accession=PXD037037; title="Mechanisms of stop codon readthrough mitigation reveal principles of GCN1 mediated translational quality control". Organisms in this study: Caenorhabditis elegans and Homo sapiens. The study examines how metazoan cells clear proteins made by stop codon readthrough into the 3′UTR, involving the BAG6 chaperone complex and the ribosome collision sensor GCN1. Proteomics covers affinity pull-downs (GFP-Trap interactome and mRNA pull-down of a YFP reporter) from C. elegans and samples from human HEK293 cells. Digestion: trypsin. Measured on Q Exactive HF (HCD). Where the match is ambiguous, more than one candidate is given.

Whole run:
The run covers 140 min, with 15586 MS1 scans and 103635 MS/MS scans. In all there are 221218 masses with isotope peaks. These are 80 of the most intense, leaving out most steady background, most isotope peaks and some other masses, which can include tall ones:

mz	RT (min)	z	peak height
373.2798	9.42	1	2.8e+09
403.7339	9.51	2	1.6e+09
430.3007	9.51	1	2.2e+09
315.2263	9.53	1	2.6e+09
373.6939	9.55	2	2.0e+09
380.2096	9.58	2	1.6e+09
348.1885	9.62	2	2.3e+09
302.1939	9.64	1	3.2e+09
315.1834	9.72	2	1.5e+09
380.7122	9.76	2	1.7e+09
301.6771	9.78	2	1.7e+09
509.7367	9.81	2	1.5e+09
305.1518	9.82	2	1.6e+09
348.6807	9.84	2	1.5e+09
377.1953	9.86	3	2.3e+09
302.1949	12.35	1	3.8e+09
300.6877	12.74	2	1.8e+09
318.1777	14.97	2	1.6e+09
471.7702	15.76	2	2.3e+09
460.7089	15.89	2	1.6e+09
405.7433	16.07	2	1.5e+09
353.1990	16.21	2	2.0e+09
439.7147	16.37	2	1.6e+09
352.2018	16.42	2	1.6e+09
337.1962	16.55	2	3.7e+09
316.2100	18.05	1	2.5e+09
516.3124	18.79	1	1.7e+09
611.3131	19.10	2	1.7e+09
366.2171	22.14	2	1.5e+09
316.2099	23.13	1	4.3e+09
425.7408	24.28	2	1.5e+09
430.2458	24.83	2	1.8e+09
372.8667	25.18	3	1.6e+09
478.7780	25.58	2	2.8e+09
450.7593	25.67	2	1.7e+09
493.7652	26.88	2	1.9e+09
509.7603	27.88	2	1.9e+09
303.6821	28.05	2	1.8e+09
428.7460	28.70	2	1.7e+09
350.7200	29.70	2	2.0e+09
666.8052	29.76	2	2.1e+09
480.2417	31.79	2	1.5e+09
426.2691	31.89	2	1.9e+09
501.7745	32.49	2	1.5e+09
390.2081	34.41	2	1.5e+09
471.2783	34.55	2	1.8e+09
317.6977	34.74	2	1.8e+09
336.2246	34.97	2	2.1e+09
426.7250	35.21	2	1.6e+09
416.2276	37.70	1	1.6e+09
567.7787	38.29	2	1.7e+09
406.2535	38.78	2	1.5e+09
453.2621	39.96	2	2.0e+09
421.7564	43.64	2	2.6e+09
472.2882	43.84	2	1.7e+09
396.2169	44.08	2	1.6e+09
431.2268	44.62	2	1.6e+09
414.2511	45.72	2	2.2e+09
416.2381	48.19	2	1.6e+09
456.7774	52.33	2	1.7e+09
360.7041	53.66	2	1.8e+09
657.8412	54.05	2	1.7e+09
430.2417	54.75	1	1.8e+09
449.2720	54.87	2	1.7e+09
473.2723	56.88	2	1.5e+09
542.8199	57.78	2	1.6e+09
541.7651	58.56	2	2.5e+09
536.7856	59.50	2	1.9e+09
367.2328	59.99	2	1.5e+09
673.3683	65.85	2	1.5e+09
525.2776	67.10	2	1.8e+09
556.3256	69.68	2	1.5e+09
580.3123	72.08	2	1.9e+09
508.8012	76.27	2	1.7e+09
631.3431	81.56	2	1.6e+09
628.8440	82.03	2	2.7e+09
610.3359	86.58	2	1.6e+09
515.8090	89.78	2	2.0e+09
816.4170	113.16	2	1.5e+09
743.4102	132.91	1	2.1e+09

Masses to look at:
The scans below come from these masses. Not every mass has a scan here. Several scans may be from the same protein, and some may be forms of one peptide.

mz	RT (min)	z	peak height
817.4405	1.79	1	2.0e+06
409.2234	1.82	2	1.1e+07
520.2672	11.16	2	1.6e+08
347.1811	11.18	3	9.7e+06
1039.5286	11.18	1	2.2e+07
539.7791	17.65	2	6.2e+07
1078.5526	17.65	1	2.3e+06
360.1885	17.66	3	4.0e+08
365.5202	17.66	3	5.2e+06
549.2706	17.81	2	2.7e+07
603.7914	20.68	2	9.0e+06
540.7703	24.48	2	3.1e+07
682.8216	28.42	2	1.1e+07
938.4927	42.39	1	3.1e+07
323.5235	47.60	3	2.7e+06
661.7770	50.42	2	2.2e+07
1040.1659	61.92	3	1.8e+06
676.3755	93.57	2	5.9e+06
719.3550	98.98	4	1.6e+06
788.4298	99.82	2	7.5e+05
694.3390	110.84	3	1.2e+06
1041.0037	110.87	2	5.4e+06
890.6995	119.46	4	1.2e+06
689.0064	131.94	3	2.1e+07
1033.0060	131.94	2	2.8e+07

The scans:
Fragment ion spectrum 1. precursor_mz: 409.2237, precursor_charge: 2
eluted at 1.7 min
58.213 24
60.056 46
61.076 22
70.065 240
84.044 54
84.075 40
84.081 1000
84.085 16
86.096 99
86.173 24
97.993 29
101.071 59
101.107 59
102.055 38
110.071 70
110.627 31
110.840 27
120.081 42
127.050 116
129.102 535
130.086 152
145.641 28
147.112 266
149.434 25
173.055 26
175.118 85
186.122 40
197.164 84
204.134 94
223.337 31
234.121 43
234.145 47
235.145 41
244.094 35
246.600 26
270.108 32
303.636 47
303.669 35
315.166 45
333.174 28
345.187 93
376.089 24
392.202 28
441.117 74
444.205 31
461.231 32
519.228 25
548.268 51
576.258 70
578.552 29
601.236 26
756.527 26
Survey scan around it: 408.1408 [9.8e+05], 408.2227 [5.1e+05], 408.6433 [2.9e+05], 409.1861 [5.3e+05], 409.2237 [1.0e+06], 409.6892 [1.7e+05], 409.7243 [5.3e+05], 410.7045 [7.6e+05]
Annotation: 147.112 is y1 | 204.134 is y2 | 333.174 is y3 | 461.231 is y4 | 576.258 is y5 | 129.102 is y1-18 | 130.086 is y1-17 | 186.122 is y2-18 | 315.166 is y3-18 | 444.205 is y4-17 | 101.107 is a1 | 84.044 is imm E-18 | 84.081 is imm K-17 | 86.096 is imm L/I | 101.071 is imm Q | 102.055 is imm E
Candidate peptides:
* KIDQEGK 0.98
Protein: Complex I assembly factor ACAD9, mitochondrial (ACAD9, Q9H845, Homo sapiens)

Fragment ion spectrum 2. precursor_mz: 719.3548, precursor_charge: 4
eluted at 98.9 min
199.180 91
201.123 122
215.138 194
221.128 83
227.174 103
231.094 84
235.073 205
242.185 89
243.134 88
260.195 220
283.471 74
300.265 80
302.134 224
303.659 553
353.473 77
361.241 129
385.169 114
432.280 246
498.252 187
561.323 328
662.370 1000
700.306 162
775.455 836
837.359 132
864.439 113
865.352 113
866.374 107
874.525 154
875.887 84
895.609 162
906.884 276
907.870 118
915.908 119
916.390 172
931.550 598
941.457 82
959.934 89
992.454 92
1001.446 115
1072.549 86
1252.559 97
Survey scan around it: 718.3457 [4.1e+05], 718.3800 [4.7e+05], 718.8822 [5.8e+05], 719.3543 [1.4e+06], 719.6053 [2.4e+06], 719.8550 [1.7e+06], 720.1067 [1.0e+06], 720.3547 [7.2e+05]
Annotation: 260.195 is y2 | 361.241 is y3 | 432.280 is y4 | 561.323 is y5 | 662.370 is y6 | 775.455 is y7 | 874.525 is y8 | 931.550 is y9 | 235.073 is b2 | 1252.559 is b11 | 700.306 is b12^2 | 865.352 is b16^2 | 242.185 is y2-18 | 837.359 is b8-18 | 906.884 is b17-18^2 | 215.138 is TL internal | 231.094 is TE internal | 302.134 is TEA internal
Candidate peptides:
* M[+15.9949]STGPDIHHFIM[+15.9949]GSEGTLGVITEATIK 0.99
Protein: Alkyldihydroxyacetonephosphate synthase, peroxisomal (AGPS, O00116, Homo sapiens)

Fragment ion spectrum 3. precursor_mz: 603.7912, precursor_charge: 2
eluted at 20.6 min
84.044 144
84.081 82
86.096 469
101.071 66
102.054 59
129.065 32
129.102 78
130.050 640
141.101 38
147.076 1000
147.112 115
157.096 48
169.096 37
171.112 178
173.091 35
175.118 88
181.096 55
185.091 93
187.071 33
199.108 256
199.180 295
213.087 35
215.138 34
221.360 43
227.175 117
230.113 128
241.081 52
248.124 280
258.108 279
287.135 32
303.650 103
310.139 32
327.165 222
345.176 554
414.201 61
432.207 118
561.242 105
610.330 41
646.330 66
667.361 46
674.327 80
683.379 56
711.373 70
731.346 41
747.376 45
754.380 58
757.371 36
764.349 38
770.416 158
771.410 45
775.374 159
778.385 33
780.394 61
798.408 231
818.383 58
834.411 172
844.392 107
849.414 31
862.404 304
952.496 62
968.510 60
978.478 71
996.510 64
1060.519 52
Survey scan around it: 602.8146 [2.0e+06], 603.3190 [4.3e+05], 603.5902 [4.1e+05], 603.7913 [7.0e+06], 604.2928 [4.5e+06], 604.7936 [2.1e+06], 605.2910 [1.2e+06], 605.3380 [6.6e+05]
Annotation: 147.076 is y1 | 248.124 is y2 | 345.176 is y3 | 432.207 is y4 | 561.242 is b4 | 674.327 is b5 | 775.374 is b6 | 862.404 is b7 | 129.065 is y1-18 | 130.050 is y1-17 | 230.113 is y2-18 | 327.165 is y3-18 | 414.201 is y4-18 | 610.330 is b5-64 | 711.373 is b6-64 | 757.371 is b6-18 | 798.408 is b7-64 | 844.392 is b7-18 | 996.510 is b9-64 | 646.330 is a5 | 747.376 is a6 | 834.411 is a7 | 157.096 is SP-28 internal | 171.112 is PT-28 internal | 181.096 is PT-18 internal | 185.091 is SP internal | 199.108 is PT internal | 215.138 is LT internal | 258.108 is EQ internal | 84.044 is imm E-18 | 86.096 is imm L/I | 101.071 is imm Q | 102.054 is imm E
Candidate peptides:
* REQM[+15.9949]LTSPTQ 0.99
Protein: Acylglycerol kinase, mitochondrial (AGK, Q53H12, Homo sapiens)

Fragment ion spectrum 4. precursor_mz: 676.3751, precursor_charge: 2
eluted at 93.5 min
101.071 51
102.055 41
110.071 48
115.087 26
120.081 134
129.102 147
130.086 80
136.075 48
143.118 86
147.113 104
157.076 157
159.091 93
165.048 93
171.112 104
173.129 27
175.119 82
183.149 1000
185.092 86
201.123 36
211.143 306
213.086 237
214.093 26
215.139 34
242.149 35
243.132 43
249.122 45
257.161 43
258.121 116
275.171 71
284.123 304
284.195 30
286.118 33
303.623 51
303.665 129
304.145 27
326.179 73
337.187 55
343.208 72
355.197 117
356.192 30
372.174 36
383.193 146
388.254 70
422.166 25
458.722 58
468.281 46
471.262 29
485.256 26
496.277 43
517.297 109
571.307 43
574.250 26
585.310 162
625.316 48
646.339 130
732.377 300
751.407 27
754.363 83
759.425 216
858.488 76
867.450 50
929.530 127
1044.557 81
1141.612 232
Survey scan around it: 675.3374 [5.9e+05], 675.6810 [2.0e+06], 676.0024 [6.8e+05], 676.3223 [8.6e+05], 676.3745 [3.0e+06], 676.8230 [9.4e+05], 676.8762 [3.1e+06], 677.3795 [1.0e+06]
Annotation: 147.113 is y1 | 275.171 is y2 | 388.254 is y3 | 517.297 is y4 | 646.339 is y5 | 759.425 is y6 | 858.488 is y7 | 929.530 is y8 | 1044.557 is y9 | 1141.612 is y10 | 571.307 is y10^2 | 211.143 is b2 | 129.102 is y1-18 | 130.086 is y1-17 | 257.161 is y2-18 | 183.149 is a2 | 143.118 is AV-28 internal | 171.112 is AV internal | 185.092 is PD-28 internal | 213.086 is PD internal | 215.139 is LE-28 internal | 242.149 is LQ internal | 243.132 is LE internal | 284.123 is PDA internal | 284.195 is AVL internal | 372.174 is LEE internal | 383.193 is PDAV internal | 485.256 is LEEL internal | 496.277 is PDAVL internal | 625.316 is PDAVLE internal | 101.071 is imm Q | 102.055 is imm E
Candidate peptides:
* PLPDAVLEELQK 0.99
Protein: Superkiller complex protein 3 (SKIC3, Q6PGP7, Homo sapiens)

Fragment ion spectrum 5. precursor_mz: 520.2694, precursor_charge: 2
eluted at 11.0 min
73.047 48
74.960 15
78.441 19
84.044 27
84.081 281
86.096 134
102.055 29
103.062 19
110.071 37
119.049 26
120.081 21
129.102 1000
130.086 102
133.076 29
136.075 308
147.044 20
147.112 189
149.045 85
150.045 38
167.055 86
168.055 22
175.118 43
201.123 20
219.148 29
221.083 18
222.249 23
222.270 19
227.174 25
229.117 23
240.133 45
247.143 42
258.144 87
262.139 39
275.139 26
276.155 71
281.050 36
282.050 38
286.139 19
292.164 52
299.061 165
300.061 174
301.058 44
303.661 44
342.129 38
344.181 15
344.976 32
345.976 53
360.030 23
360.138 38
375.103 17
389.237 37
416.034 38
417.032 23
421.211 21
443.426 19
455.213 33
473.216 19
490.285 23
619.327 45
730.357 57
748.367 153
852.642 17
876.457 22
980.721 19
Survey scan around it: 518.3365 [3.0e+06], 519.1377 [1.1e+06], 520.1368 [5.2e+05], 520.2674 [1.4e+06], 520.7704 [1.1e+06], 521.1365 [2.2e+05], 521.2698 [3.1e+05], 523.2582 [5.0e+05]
Annotation: 147.112 is y1 | 276.155 is y2 | 389.237 is y3 | 490.285 is y4 | 619.327 is y5 | 748.367 is y6 | 876.457 is y7 | 292.164 is b2 | 421.211 is b3 | 129.102 is y1-18 | 130.086 is y1-17 | 258.144 is y2-18 | 730.357 is y6-18 | 275.139 is b2-17 | 342.129 is EET-18 internal | 344.181 is ETI internal | 360.138 is EET internal | 84.044 is imm E-18 | 84.081 is imm K-17 | 86.096 is imm L/I | 102.055 is imm E | 136.075 is imm Y
Candidate peptides:
* YKEETIEK 0.99
Protein: Large ribosomal subunit protein uL24 (RPL26, P61254, Homo sapiens)

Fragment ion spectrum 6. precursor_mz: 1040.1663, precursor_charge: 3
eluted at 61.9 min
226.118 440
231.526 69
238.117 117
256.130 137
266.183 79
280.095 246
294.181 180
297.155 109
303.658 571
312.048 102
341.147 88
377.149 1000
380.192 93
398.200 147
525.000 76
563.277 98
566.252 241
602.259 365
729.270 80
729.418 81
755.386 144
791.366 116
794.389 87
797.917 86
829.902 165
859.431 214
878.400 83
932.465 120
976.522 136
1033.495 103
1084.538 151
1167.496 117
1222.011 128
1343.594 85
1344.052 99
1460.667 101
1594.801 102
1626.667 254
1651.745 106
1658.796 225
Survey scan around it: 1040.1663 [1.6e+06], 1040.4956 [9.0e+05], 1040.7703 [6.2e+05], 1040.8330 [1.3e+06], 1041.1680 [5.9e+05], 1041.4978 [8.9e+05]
Annotation: 280.095 is y2 | 377.149 is y3 | 602.259 is y5 | 1167.496 is y11 | 1460.667 is y14 | 398.200 is b4 | 794.389 is b16^2 | 1658.796 is b17 | 829.902 is b17^2 | 380.192 is b4-18 | 859.431 is b9-64 | 1033.495 is b10-18 | 1594.801 is b17-64 | 294.181 is PPV internal | 297.155 is PAQ internal | 341.147 is PGDA internal | 563.277 is PPVPGD internal | 566.252 is PGDAPQ internal
Candidate peptides:
* TPAQLAGHM[+15.9949]QTHLGGAAPPVPGDAPQPQPTC[+57.0215] 0.60
Protein: Isoform 2 of Myc-associated zinc finger protein (MAZ, P56270-2, Homo sapiens), if the peptide is right

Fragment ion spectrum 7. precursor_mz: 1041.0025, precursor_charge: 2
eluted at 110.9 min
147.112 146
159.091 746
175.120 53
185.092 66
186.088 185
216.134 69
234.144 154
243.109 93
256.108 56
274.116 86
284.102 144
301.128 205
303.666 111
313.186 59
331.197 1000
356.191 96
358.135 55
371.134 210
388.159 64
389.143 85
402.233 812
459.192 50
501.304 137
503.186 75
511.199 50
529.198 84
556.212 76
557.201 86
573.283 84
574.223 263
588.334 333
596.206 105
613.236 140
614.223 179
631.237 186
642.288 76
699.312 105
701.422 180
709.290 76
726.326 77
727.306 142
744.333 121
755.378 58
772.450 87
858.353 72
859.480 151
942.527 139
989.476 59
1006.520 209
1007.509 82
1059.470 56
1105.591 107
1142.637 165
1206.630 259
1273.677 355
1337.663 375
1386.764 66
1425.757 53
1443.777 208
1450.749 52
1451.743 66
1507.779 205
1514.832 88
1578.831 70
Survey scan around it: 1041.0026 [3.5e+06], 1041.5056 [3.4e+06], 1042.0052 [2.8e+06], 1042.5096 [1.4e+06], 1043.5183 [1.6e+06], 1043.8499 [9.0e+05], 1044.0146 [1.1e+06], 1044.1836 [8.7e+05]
Annotation: 147.112 is y1 | 234.144 is y2 | 331.197 is y3 | 402.233 is y4 | 501.304 is y5 | 588.334 is y6 | 701.422 is y7 | 772.450 is y8 | 859.480 is y9 | 1006.520 is y10 | 1105.591 is y11 | 1206.630 is y12 | 1337.663 is y13 | 1450.749 is y14 | 1507.779 is y15 | 1578.831 is y16 | 389.143 is b3 | 503.186 is b4 | 574.223 is b5 | 631.237 is b6 | 744.333 is b7 | 216.134 is y2-18 | 313.186 is y3-18 | 942.527 is y10-64 | 1142.637 is y12-64 | 1273.677 is y13-64 | 1386.764 is y14-64 | 1443.777 is y15-64 | 371.134 is b3-18 | 556.212 is b5-18 | 557.201 is b5-17 | 613.236 is b6-18 | 614.223 is b6-17 | 726.326 is b7-18 | 727.306 is b7-17 | 858.353 is b8-17 | 185.092 is PS internal | 186.088 is NA internal | 243.109 is NAG internal | 256.108 is SW-18 internal | 274.116 is SW internal | 301.128 is WN internal | 356.191 is NAGI internal | 388.159 is SWN internal | 159.091 is imm W | 1451.743 is y14 iso1
Candidate peptides:
* DSWNAGIMTVM[+15.9949]SALSVAPSK 0.99
Protein: MICOS complex subunit MIC13 (MICOS13, Q5XKP0, Homo sapiens)

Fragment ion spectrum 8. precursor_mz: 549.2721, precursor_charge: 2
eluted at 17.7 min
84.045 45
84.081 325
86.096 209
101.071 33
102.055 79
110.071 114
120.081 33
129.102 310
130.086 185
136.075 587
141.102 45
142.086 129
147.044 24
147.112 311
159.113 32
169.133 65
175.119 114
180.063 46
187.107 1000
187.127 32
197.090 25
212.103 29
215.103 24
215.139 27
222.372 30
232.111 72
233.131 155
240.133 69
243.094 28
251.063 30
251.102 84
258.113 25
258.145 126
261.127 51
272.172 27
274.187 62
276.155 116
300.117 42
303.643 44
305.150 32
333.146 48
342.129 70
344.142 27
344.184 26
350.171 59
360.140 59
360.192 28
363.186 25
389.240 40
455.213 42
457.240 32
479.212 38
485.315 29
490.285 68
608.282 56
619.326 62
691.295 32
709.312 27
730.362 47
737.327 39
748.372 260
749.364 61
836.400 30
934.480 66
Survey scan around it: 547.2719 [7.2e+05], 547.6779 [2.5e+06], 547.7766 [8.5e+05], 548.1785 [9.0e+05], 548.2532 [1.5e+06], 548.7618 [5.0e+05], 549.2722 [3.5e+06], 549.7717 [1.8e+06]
Against scan 5, the neutral mass is about 58.01 Da heavier. Recurring here: scan 5's y1, y2, y3, y4, y5 and y6. Shifted by that mass: that scan's b2 to 350.171, b3 to 479.212, y7 to 934.480.
Annotation: 147.112 is y1 | 276.155 is y2 | 389.240 is y3 | 490.285 is y4 | 619.326 is y5 | 748.372 is y6 | 934.480 is y7 | 350.171 is b2 | 479.212 is b3 | 709.312 is b5 | 129.102 is y1-18 | 130.086 is y1-17 | 258.145 is y2-18 | 730.362 is y6-18 | 333.146 is b2-17 | 691.295 is b5-18 | 342.129 is EET-18 internal | 344.184 is ETI internal | 360.140 is EET internal | 84.045 is imm E-18 | 84.081 is imm K-17 | 86.096 is imm L/I | 102.055 is imm E | 136.075 is imm Y
Candidate peptides:
* YK[+58.0055]EETIEK 0.75
Protein: Large ribosomal subunit protein uL24 (RPL26, P61254, Homo sapiens), if the peptide is right

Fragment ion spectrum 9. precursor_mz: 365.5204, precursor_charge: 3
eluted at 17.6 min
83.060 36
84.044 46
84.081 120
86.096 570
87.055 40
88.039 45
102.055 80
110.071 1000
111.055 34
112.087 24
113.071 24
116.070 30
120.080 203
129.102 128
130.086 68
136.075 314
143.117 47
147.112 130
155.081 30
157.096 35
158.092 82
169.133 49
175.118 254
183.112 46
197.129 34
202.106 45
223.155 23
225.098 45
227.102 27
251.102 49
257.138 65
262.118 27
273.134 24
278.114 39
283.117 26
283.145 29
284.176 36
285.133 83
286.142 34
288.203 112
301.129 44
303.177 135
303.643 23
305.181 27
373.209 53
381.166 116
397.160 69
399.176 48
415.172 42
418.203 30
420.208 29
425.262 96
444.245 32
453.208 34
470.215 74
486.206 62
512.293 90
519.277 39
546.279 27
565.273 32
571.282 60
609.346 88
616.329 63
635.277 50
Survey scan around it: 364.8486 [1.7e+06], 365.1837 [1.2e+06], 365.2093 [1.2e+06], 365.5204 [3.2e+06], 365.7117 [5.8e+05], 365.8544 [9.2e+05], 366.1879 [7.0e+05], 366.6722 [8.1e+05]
Annotation: 175.118 is y1 | 288.203 is y2 | 425.262 is y3 | 512.293 is y4 | 609.346 is y5 | 301.129 is b2 | 415.172 is b3 | 486.206 is b4 | 158.092 is y1-17 | 283.117 is b2-18 | 397.160 is b3-18 | 273.134 is a2 | 225.098 is SH internal | 262.118 is FN internal | 86.096 is imm L/I | 87.055 is imm N | 110.071 is imm H | 112.087 is imm R-17 | 120.080 is imm F
Candidate peptides:
* H[+15.9949]FNAPSHIR 0.70
Protein: Large ribosomal subunit protein uL24 (RPL26, P61254, Homo sapiens), if the peptide is right

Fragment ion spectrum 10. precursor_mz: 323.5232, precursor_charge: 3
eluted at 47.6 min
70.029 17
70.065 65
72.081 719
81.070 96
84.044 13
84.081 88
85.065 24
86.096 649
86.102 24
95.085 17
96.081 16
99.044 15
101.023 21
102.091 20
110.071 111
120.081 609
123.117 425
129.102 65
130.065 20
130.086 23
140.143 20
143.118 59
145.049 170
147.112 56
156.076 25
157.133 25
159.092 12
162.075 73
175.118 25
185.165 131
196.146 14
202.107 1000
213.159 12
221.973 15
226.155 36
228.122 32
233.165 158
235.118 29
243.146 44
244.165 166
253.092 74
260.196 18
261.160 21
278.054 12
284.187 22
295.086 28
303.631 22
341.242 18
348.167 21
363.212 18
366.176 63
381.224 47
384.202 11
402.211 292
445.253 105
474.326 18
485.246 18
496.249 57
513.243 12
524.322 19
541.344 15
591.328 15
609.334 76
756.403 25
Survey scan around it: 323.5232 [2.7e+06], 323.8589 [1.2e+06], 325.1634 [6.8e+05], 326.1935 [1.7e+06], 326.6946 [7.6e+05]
Annotation: 147.112 is y1 | 244.165 is y2 | 381.224 is y3 | 496.249 is y4 | 609.334 is y5 | 756.403 is y6 | 213.159 is b2 | 129.102 is y1-18 | 130.086 is y1-17 | 226.155 is y2-18 | 363.212 is y3-18 | 591.328 is y5-18 | 185.165 is a2 | 233.165 is LF-28 internal | 235.118 is HP internal | 253.092 is DH internal | 261.160 is LF internal | 366.176 is LDH internal | 513.243 is FLDH internal | 70.065 is imm P | 72.081 is imm V | 84.081 is imm K-17 | 86.096 is imm L/I | 110.071 is imm H | 120.081 is imm F
Candidate peptides:
* VLFLDHPK 0.99
Protein: RNA exonuclease 4 (REXO4, Q9GZR2, Homo sapiens)

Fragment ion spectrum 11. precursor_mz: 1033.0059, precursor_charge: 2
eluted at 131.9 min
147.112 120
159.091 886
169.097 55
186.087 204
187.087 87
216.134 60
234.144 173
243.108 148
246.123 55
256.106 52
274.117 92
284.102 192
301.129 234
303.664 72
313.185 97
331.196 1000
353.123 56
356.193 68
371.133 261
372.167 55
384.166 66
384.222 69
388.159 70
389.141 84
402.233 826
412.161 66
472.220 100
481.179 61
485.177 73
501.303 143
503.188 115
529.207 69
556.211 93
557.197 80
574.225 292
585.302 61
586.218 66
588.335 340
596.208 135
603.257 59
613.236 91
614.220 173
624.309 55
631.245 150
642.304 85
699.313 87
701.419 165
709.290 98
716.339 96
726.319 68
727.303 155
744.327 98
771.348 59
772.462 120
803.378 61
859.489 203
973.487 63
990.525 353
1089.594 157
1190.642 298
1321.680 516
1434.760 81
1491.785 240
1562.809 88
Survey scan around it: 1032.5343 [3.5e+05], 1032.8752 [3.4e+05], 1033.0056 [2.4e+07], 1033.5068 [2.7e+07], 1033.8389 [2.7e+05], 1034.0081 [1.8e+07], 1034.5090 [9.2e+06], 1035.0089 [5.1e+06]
Compared with scan 7, the neutral mass is about 15.99 Da lighter. Shared peaks include scan 7's y2, y3, y4, y5, y6, y7, y8 and y9. Moved by the same mass: that scan's y10 to 990.525, y11 to 1089.594, y12 to 1190.642, y13 to 1321.680, y14 to 1434.760.
Annotation: 147.112 is y1 | 234.144 is y2 | 331.196 is y3 | 402.233 is y4 | 501.303 is y5 | 588.335 is y6 | 701.419 is y7 | 772.462 is y8 | 859.489 is y9 | 990.525 is y10 | 1089.594 is y11 | 1190.642 is y12 | 1321.680 is y13 | 1434.760 is y14 | 1491.785 is y15 | 1562.809 is y16 | 389.141 is b3 | 503.188 is b4 | 574.225 is b5 | 631.245 is b6 | 744.327 is b7 | 216.134 is y2-18 | 313.185 is y3-18 | 384.222 is y4-18 | 973.487 is y10-17 | 371.133 is b3-18 | 485.177 is b4-18 | 556.211 is b5-18 | 557.197 is b5-17 | 613.236 is b6-18 | 614.220 is b6-17 | 726.319 is b7-18 | 727.303 is b7-17 | 716.339 is a7 | 169.097 is AP internal | 186.087 is NA internal | 243.108 is NAG internal | 246.123 is SW-28 internal | 256.106 is SW-18 internal | 274.117 is SW internal | 301.129 is WN internal | 356.193 is NAGI internal | 372.167 is WNA internal | 388.159 is SWN internal | 159.091 is imm W
Candidate peptides:
* DSWNAGIMTVMSALSVAPSK 0.99
Protein: MICOS complex subunit MIC13 (MICOS13, Q5XKP0, Homo sapiens)

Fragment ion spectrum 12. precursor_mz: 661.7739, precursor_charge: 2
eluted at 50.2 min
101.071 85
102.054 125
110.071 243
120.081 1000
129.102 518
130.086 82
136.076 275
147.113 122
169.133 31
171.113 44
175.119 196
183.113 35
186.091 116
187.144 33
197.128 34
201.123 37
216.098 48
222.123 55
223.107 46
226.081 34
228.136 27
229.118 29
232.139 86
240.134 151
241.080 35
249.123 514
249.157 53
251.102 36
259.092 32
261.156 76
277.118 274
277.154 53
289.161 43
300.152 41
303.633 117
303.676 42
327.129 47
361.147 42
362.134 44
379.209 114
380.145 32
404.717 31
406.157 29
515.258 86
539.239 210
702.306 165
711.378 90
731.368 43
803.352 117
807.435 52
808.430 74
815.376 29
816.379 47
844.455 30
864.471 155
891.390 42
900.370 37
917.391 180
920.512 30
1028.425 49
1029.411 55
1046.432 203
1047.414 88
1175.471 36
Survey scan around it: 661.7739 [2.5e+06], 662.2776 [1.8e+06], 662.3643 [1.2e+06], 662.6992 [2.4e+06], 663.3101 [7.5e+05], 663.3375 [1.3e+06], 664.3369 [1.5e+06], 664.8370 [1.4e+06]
Annotation: 175.119 is y1 | 232.139 is y2 | 379.209 is y3 | 539.239 is y4 | 702.306 is y5 | 803.352 is y6 | 917.391 is y7 | 1046.432 is y8 | 1175.471 is y9 | 277.118 is b2 | 406.157 is b3 | 900.370 is y7-17 | 1028.425 is y8-18 | 1029.411 is y8-17 | 249.123 is a2 | 216.098 is NT internal | 241.080 is EE-18 internal | 259.092 is EE internal | 102.054 is imm E | 120.081 is imm F | 136.076 is imm Y
Candidate peptides:
* FEENTYC[+57.0215]FGR 0.99
Protein: Complex I assembly factor ACAD9, mitochondrial (ACAD9, Q9H845, Homo sapiens)

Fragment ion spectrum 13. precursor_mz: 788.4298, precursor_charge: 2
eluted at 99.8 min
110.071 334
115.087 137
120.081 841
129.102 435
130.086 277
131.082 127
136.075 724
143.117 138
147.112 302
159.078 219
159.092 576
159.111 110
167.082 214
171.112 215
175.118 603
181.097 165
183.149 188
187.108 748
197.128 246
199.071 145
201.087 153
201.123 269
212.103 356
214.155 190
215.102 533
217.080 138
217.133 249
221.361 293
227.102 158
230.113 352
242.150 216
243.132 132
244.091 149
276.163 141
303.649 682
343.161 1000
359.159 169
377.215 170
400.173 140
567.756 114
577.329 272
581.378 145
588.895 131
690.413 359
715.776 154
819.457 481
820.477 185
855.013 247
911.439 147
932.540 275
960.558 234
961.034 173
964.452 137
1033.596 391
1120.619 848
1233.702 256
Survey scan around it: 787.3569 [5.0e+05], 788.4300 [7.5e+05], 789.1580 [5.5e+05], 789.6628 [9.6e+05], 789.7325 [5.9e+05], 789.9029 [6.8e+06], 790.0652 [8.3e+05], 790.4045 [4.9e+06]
Annotation: 175.118 is y1 | 276.163 is y2 | 377.215 is y3 | 577.329 is y5 | 690.413 is y6 | 819.457 is y7 | 932.540 is y8 | 1033.596 is y9 | 1120.619 is y10 | 1233.702 is y11 | 215.102 is b2 | 343.161 is b3 | 187.108 is a2
Candidate peptides:
* DVQLSTIELSITTR 0.99
Protein: Acylglycerol kinase, mitochondrial (AGK, Q53H12, Homo sapiens)

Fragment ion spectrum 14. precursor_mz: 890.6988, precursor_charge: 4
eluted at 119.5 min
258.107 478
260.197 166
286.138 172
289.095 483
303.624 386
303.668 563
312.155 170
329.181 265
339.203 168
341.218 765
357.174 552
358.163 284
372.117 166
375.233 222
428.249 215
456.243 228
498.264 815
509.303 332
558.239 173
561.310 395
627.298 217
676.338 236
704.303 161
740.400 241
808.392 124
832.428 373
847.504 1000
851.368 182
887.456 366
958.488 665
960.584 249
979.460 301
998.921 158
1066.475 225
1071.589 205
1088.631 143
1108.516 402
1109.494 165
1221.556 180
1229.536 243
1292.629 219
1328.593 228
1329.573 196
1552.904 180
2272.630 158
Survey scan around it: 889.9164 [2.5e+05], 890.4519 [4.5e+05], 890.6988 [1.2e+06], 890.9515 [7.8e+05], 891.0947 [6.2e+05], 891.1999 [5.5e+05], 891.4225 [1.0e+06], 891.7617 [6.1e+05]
Annotation: 341.218 is y3 | 509.303 is y5 | 847.504 is y8 | 960.584 is y9 | 1088.631 is y10 | 258.107 is b3 | 357.174 is b4 | 456.243 is b5 | 329.181 is a4 | 428.249 is a5 | 286.138 is GEV internal | 339.203 is QIP internal | 704.303 is PPAM[+15.9949]YQ internal
Candidate peptides:
* AGEVVPPAM[+15.9949]YQFSQYVC[+57.0215]QQTGLQIPQLPAPPK picked at isotope +1 0.85
Protein: MICOS complex subunit MIC13 (MICOS13, Q5XKP0, Homo sapiens)

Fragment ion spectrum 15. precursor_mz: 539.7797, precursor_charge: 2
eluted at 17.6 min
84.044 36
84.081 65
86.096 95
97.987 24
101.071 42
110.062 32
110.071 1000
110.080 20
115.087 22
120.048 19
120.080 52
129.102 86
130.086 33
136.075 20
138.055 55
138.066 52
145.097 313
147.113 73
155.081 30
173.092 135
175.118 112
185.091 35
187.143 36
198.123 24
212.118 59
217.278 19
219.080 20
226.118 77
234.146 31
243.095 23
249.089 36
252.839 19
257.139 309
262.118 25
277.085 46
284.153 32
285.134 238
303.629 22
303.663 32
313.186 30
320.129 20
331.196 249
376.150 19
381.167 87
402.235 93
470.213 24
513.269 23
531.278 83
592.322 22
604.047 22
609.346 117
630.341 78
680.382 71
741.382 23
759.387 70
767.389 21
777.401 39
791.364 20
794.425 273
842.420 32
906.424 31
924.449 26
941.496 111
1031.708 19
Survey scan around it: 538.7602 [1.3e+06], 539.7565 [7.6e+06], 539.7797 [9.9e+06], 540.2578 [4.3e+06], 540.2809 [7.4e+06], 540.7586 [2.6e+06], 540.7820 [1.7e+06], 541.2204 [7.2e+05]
Annotation: 175.118 is y1 | 609.346 is y5 | 680.382 is y6 | 794.425 is y7 | 941.496 is y8 | 285.134 is b2 | 470.213 is b4 | 791.364 is b7 | 592.322 is y5-17 | 777.401 is y7-17 | 381.167 is b3-18 | 257.139 is a2 | 185.091 is PS internal | 262.118 is FN internal | 86.096 is imm L/I | 110.071 is imm H | 120.080 is imm F
Candidate peptides:
* HFNAPSHIR 0.99
Protein: Large ribosomal subunit protein uL24 (RPL26, P61254, Homo sapiens)

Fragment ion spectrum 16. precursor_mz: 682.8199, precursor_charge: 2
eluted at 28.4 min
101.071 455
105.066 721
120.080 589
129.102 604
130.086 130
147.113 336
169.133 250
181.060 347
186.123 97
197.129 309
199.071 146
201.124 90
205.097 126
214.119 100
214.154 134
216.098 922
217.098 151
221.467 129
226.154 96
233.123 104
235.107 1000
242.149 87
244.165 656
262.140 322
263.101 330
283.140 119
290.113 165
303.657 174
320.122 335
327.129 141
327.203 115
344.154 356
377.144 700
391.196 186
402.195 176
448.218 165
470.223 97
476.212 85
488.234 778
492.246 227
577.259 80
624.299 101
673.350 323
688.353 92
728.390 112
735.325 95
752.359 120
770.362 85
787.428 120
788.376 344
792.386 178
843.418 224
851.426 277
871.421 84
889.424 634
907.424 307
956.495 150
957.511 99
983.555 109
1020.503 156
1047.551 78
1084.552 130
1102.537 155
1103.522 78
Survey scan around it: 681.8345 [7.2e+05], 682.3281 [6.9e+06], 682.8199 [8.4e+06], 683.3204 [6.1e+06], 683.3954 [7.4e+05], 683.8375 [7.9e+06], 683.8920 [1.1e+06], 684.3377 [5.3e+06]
Annotation: 147.113 is y1 | 262.140 is y2 | 488.234 is y4 | 673.350 is y6 | 788.376 is y7 | 889.424 is y8 | 1102.537 is y11 | 263.101 is b2 | 320.122 is b3 | 377.144 is b4 | 476.212 is b5 | 577.259 is b6 | 129.102 is y1-18 | 130.086 is y1-17 | 470.223 is y4-18 | 770.362 is y7-18 | 871.421 is y8-18 | 235.107 is a2 | 448.218 is a5 | 186.123 is GK internal | 201.124 is VT internal | 205.097 is FG internal | 214.119 is GGV internal | 226.154 is KP internal | 402.195 is TN[+0.9840]GK internal | 120.080 is imm F
Candidate peptides:
* DFGGVTN[+0.9840]GKPEDK 0.99
Protein: Complex I assembly factor ACAD9, mitochondrial (ACAD9, Q9H845, Homo sapiens)

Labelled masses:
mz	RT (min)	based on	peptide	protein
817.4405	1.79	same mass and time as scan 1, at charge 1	KIDQEGK	ACAD9
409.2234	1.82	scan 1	KIDQEGK	ACAD9
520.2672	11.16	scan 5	YKEETIEK	RPL26
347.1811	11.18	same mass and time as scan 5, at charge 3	YKEETIEK	RPL26
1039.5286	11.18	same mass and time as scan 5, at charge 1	YKEETIEK	RPL26
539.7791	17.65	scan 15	HFNAPSHIR	RPL26
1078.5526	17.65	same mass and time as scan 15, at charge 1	HFNAPSHIR	RPL26
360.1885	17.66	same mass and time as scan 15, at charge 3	HFNAPSHIR	RPL26
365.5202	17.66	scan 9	H[+15.9949]FNAPSHIR (uncertain)	RPL26, if the peptide is right
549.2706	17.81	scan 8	YK[+58.0055]EETIEK (uncertain)	RPL26, if the peptide is right
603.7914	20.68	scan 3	REQM[+15.9949]LTSPTQ	AGK
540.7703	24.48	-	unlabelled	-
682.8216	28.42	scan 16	DFGGVTN[+0.9840]GKPEDK	ACAD9
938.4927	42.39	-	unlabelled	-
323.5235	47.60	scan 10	VLFLDHPK	REXO4
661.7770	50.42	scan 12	FEENTYC[+57.0215]FGR	ACAD9
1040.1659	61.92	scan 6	TPAQLAGHM[+15.9949]QTHLGGAAPPVPGDAPQPQPTC[+57.0215] (uncertain)	MAZ, if the peptide is right
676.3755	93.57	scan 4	PLPDAVLEELQK	SKIC3
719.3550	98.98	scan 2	M[+15.9949]STGPDIHHFIM[+15.9949]GSEGTLGVITEATIK	AGPS
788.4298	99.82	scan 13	DVQLSTIELSITTR	AGK
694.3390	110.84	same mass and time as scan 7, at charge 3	DSWNAGIMTVM[+15.9949]SALSVAPSK	MICOS13
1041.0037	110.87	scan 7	DSWNAGIMTVM[+15.9949]SALSVAPSK	MICOS13
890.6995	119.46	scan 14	AGEVVPPAM[+15.9949]YQFSQYVC[+57.0215]QQTGLQIPQLPAPPK picked at isotope +1	MICOS13
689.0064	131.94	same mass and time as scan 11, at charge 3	DSWNAGIMTVMSALSVAPSK	MICOS13
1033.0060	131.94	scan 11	DSWNAGIMTVMSALSVAPSK	MICOS13

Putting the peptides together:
- Scans 1, 12 and 16: 3 peptides of Complex I assembly factor ACAD9, mitochondrial (ACAD9, Q9H845, Homo sapiens). These scans cover residues 86-92, 250-262 and 501-510 of its 621 residues.
- Scans 3 and 13: 2 peptides of Acylglycerol kinase, mitochondrial (AGK, Q53H12, Homo sapiens). These scans cover residues 305-318 and 413-422 of its 422 residues.
- Scans 5 and 15: 2 peptides of Large ribosomal subunit protein uL24 (RPL26, P61254, Homo sapiens). These scans cover residues 18-26 and 135-142 of its 145 residues. Scans 8 and 9 may belong here too.
- Scans 7, 11 and 14: 2 peptides of MICOS complex subunit MIC13 (MICOS13, Q5XKP0, Homo sapiens). These scans cover residues 44-75 and 82-101 of its 118 residues.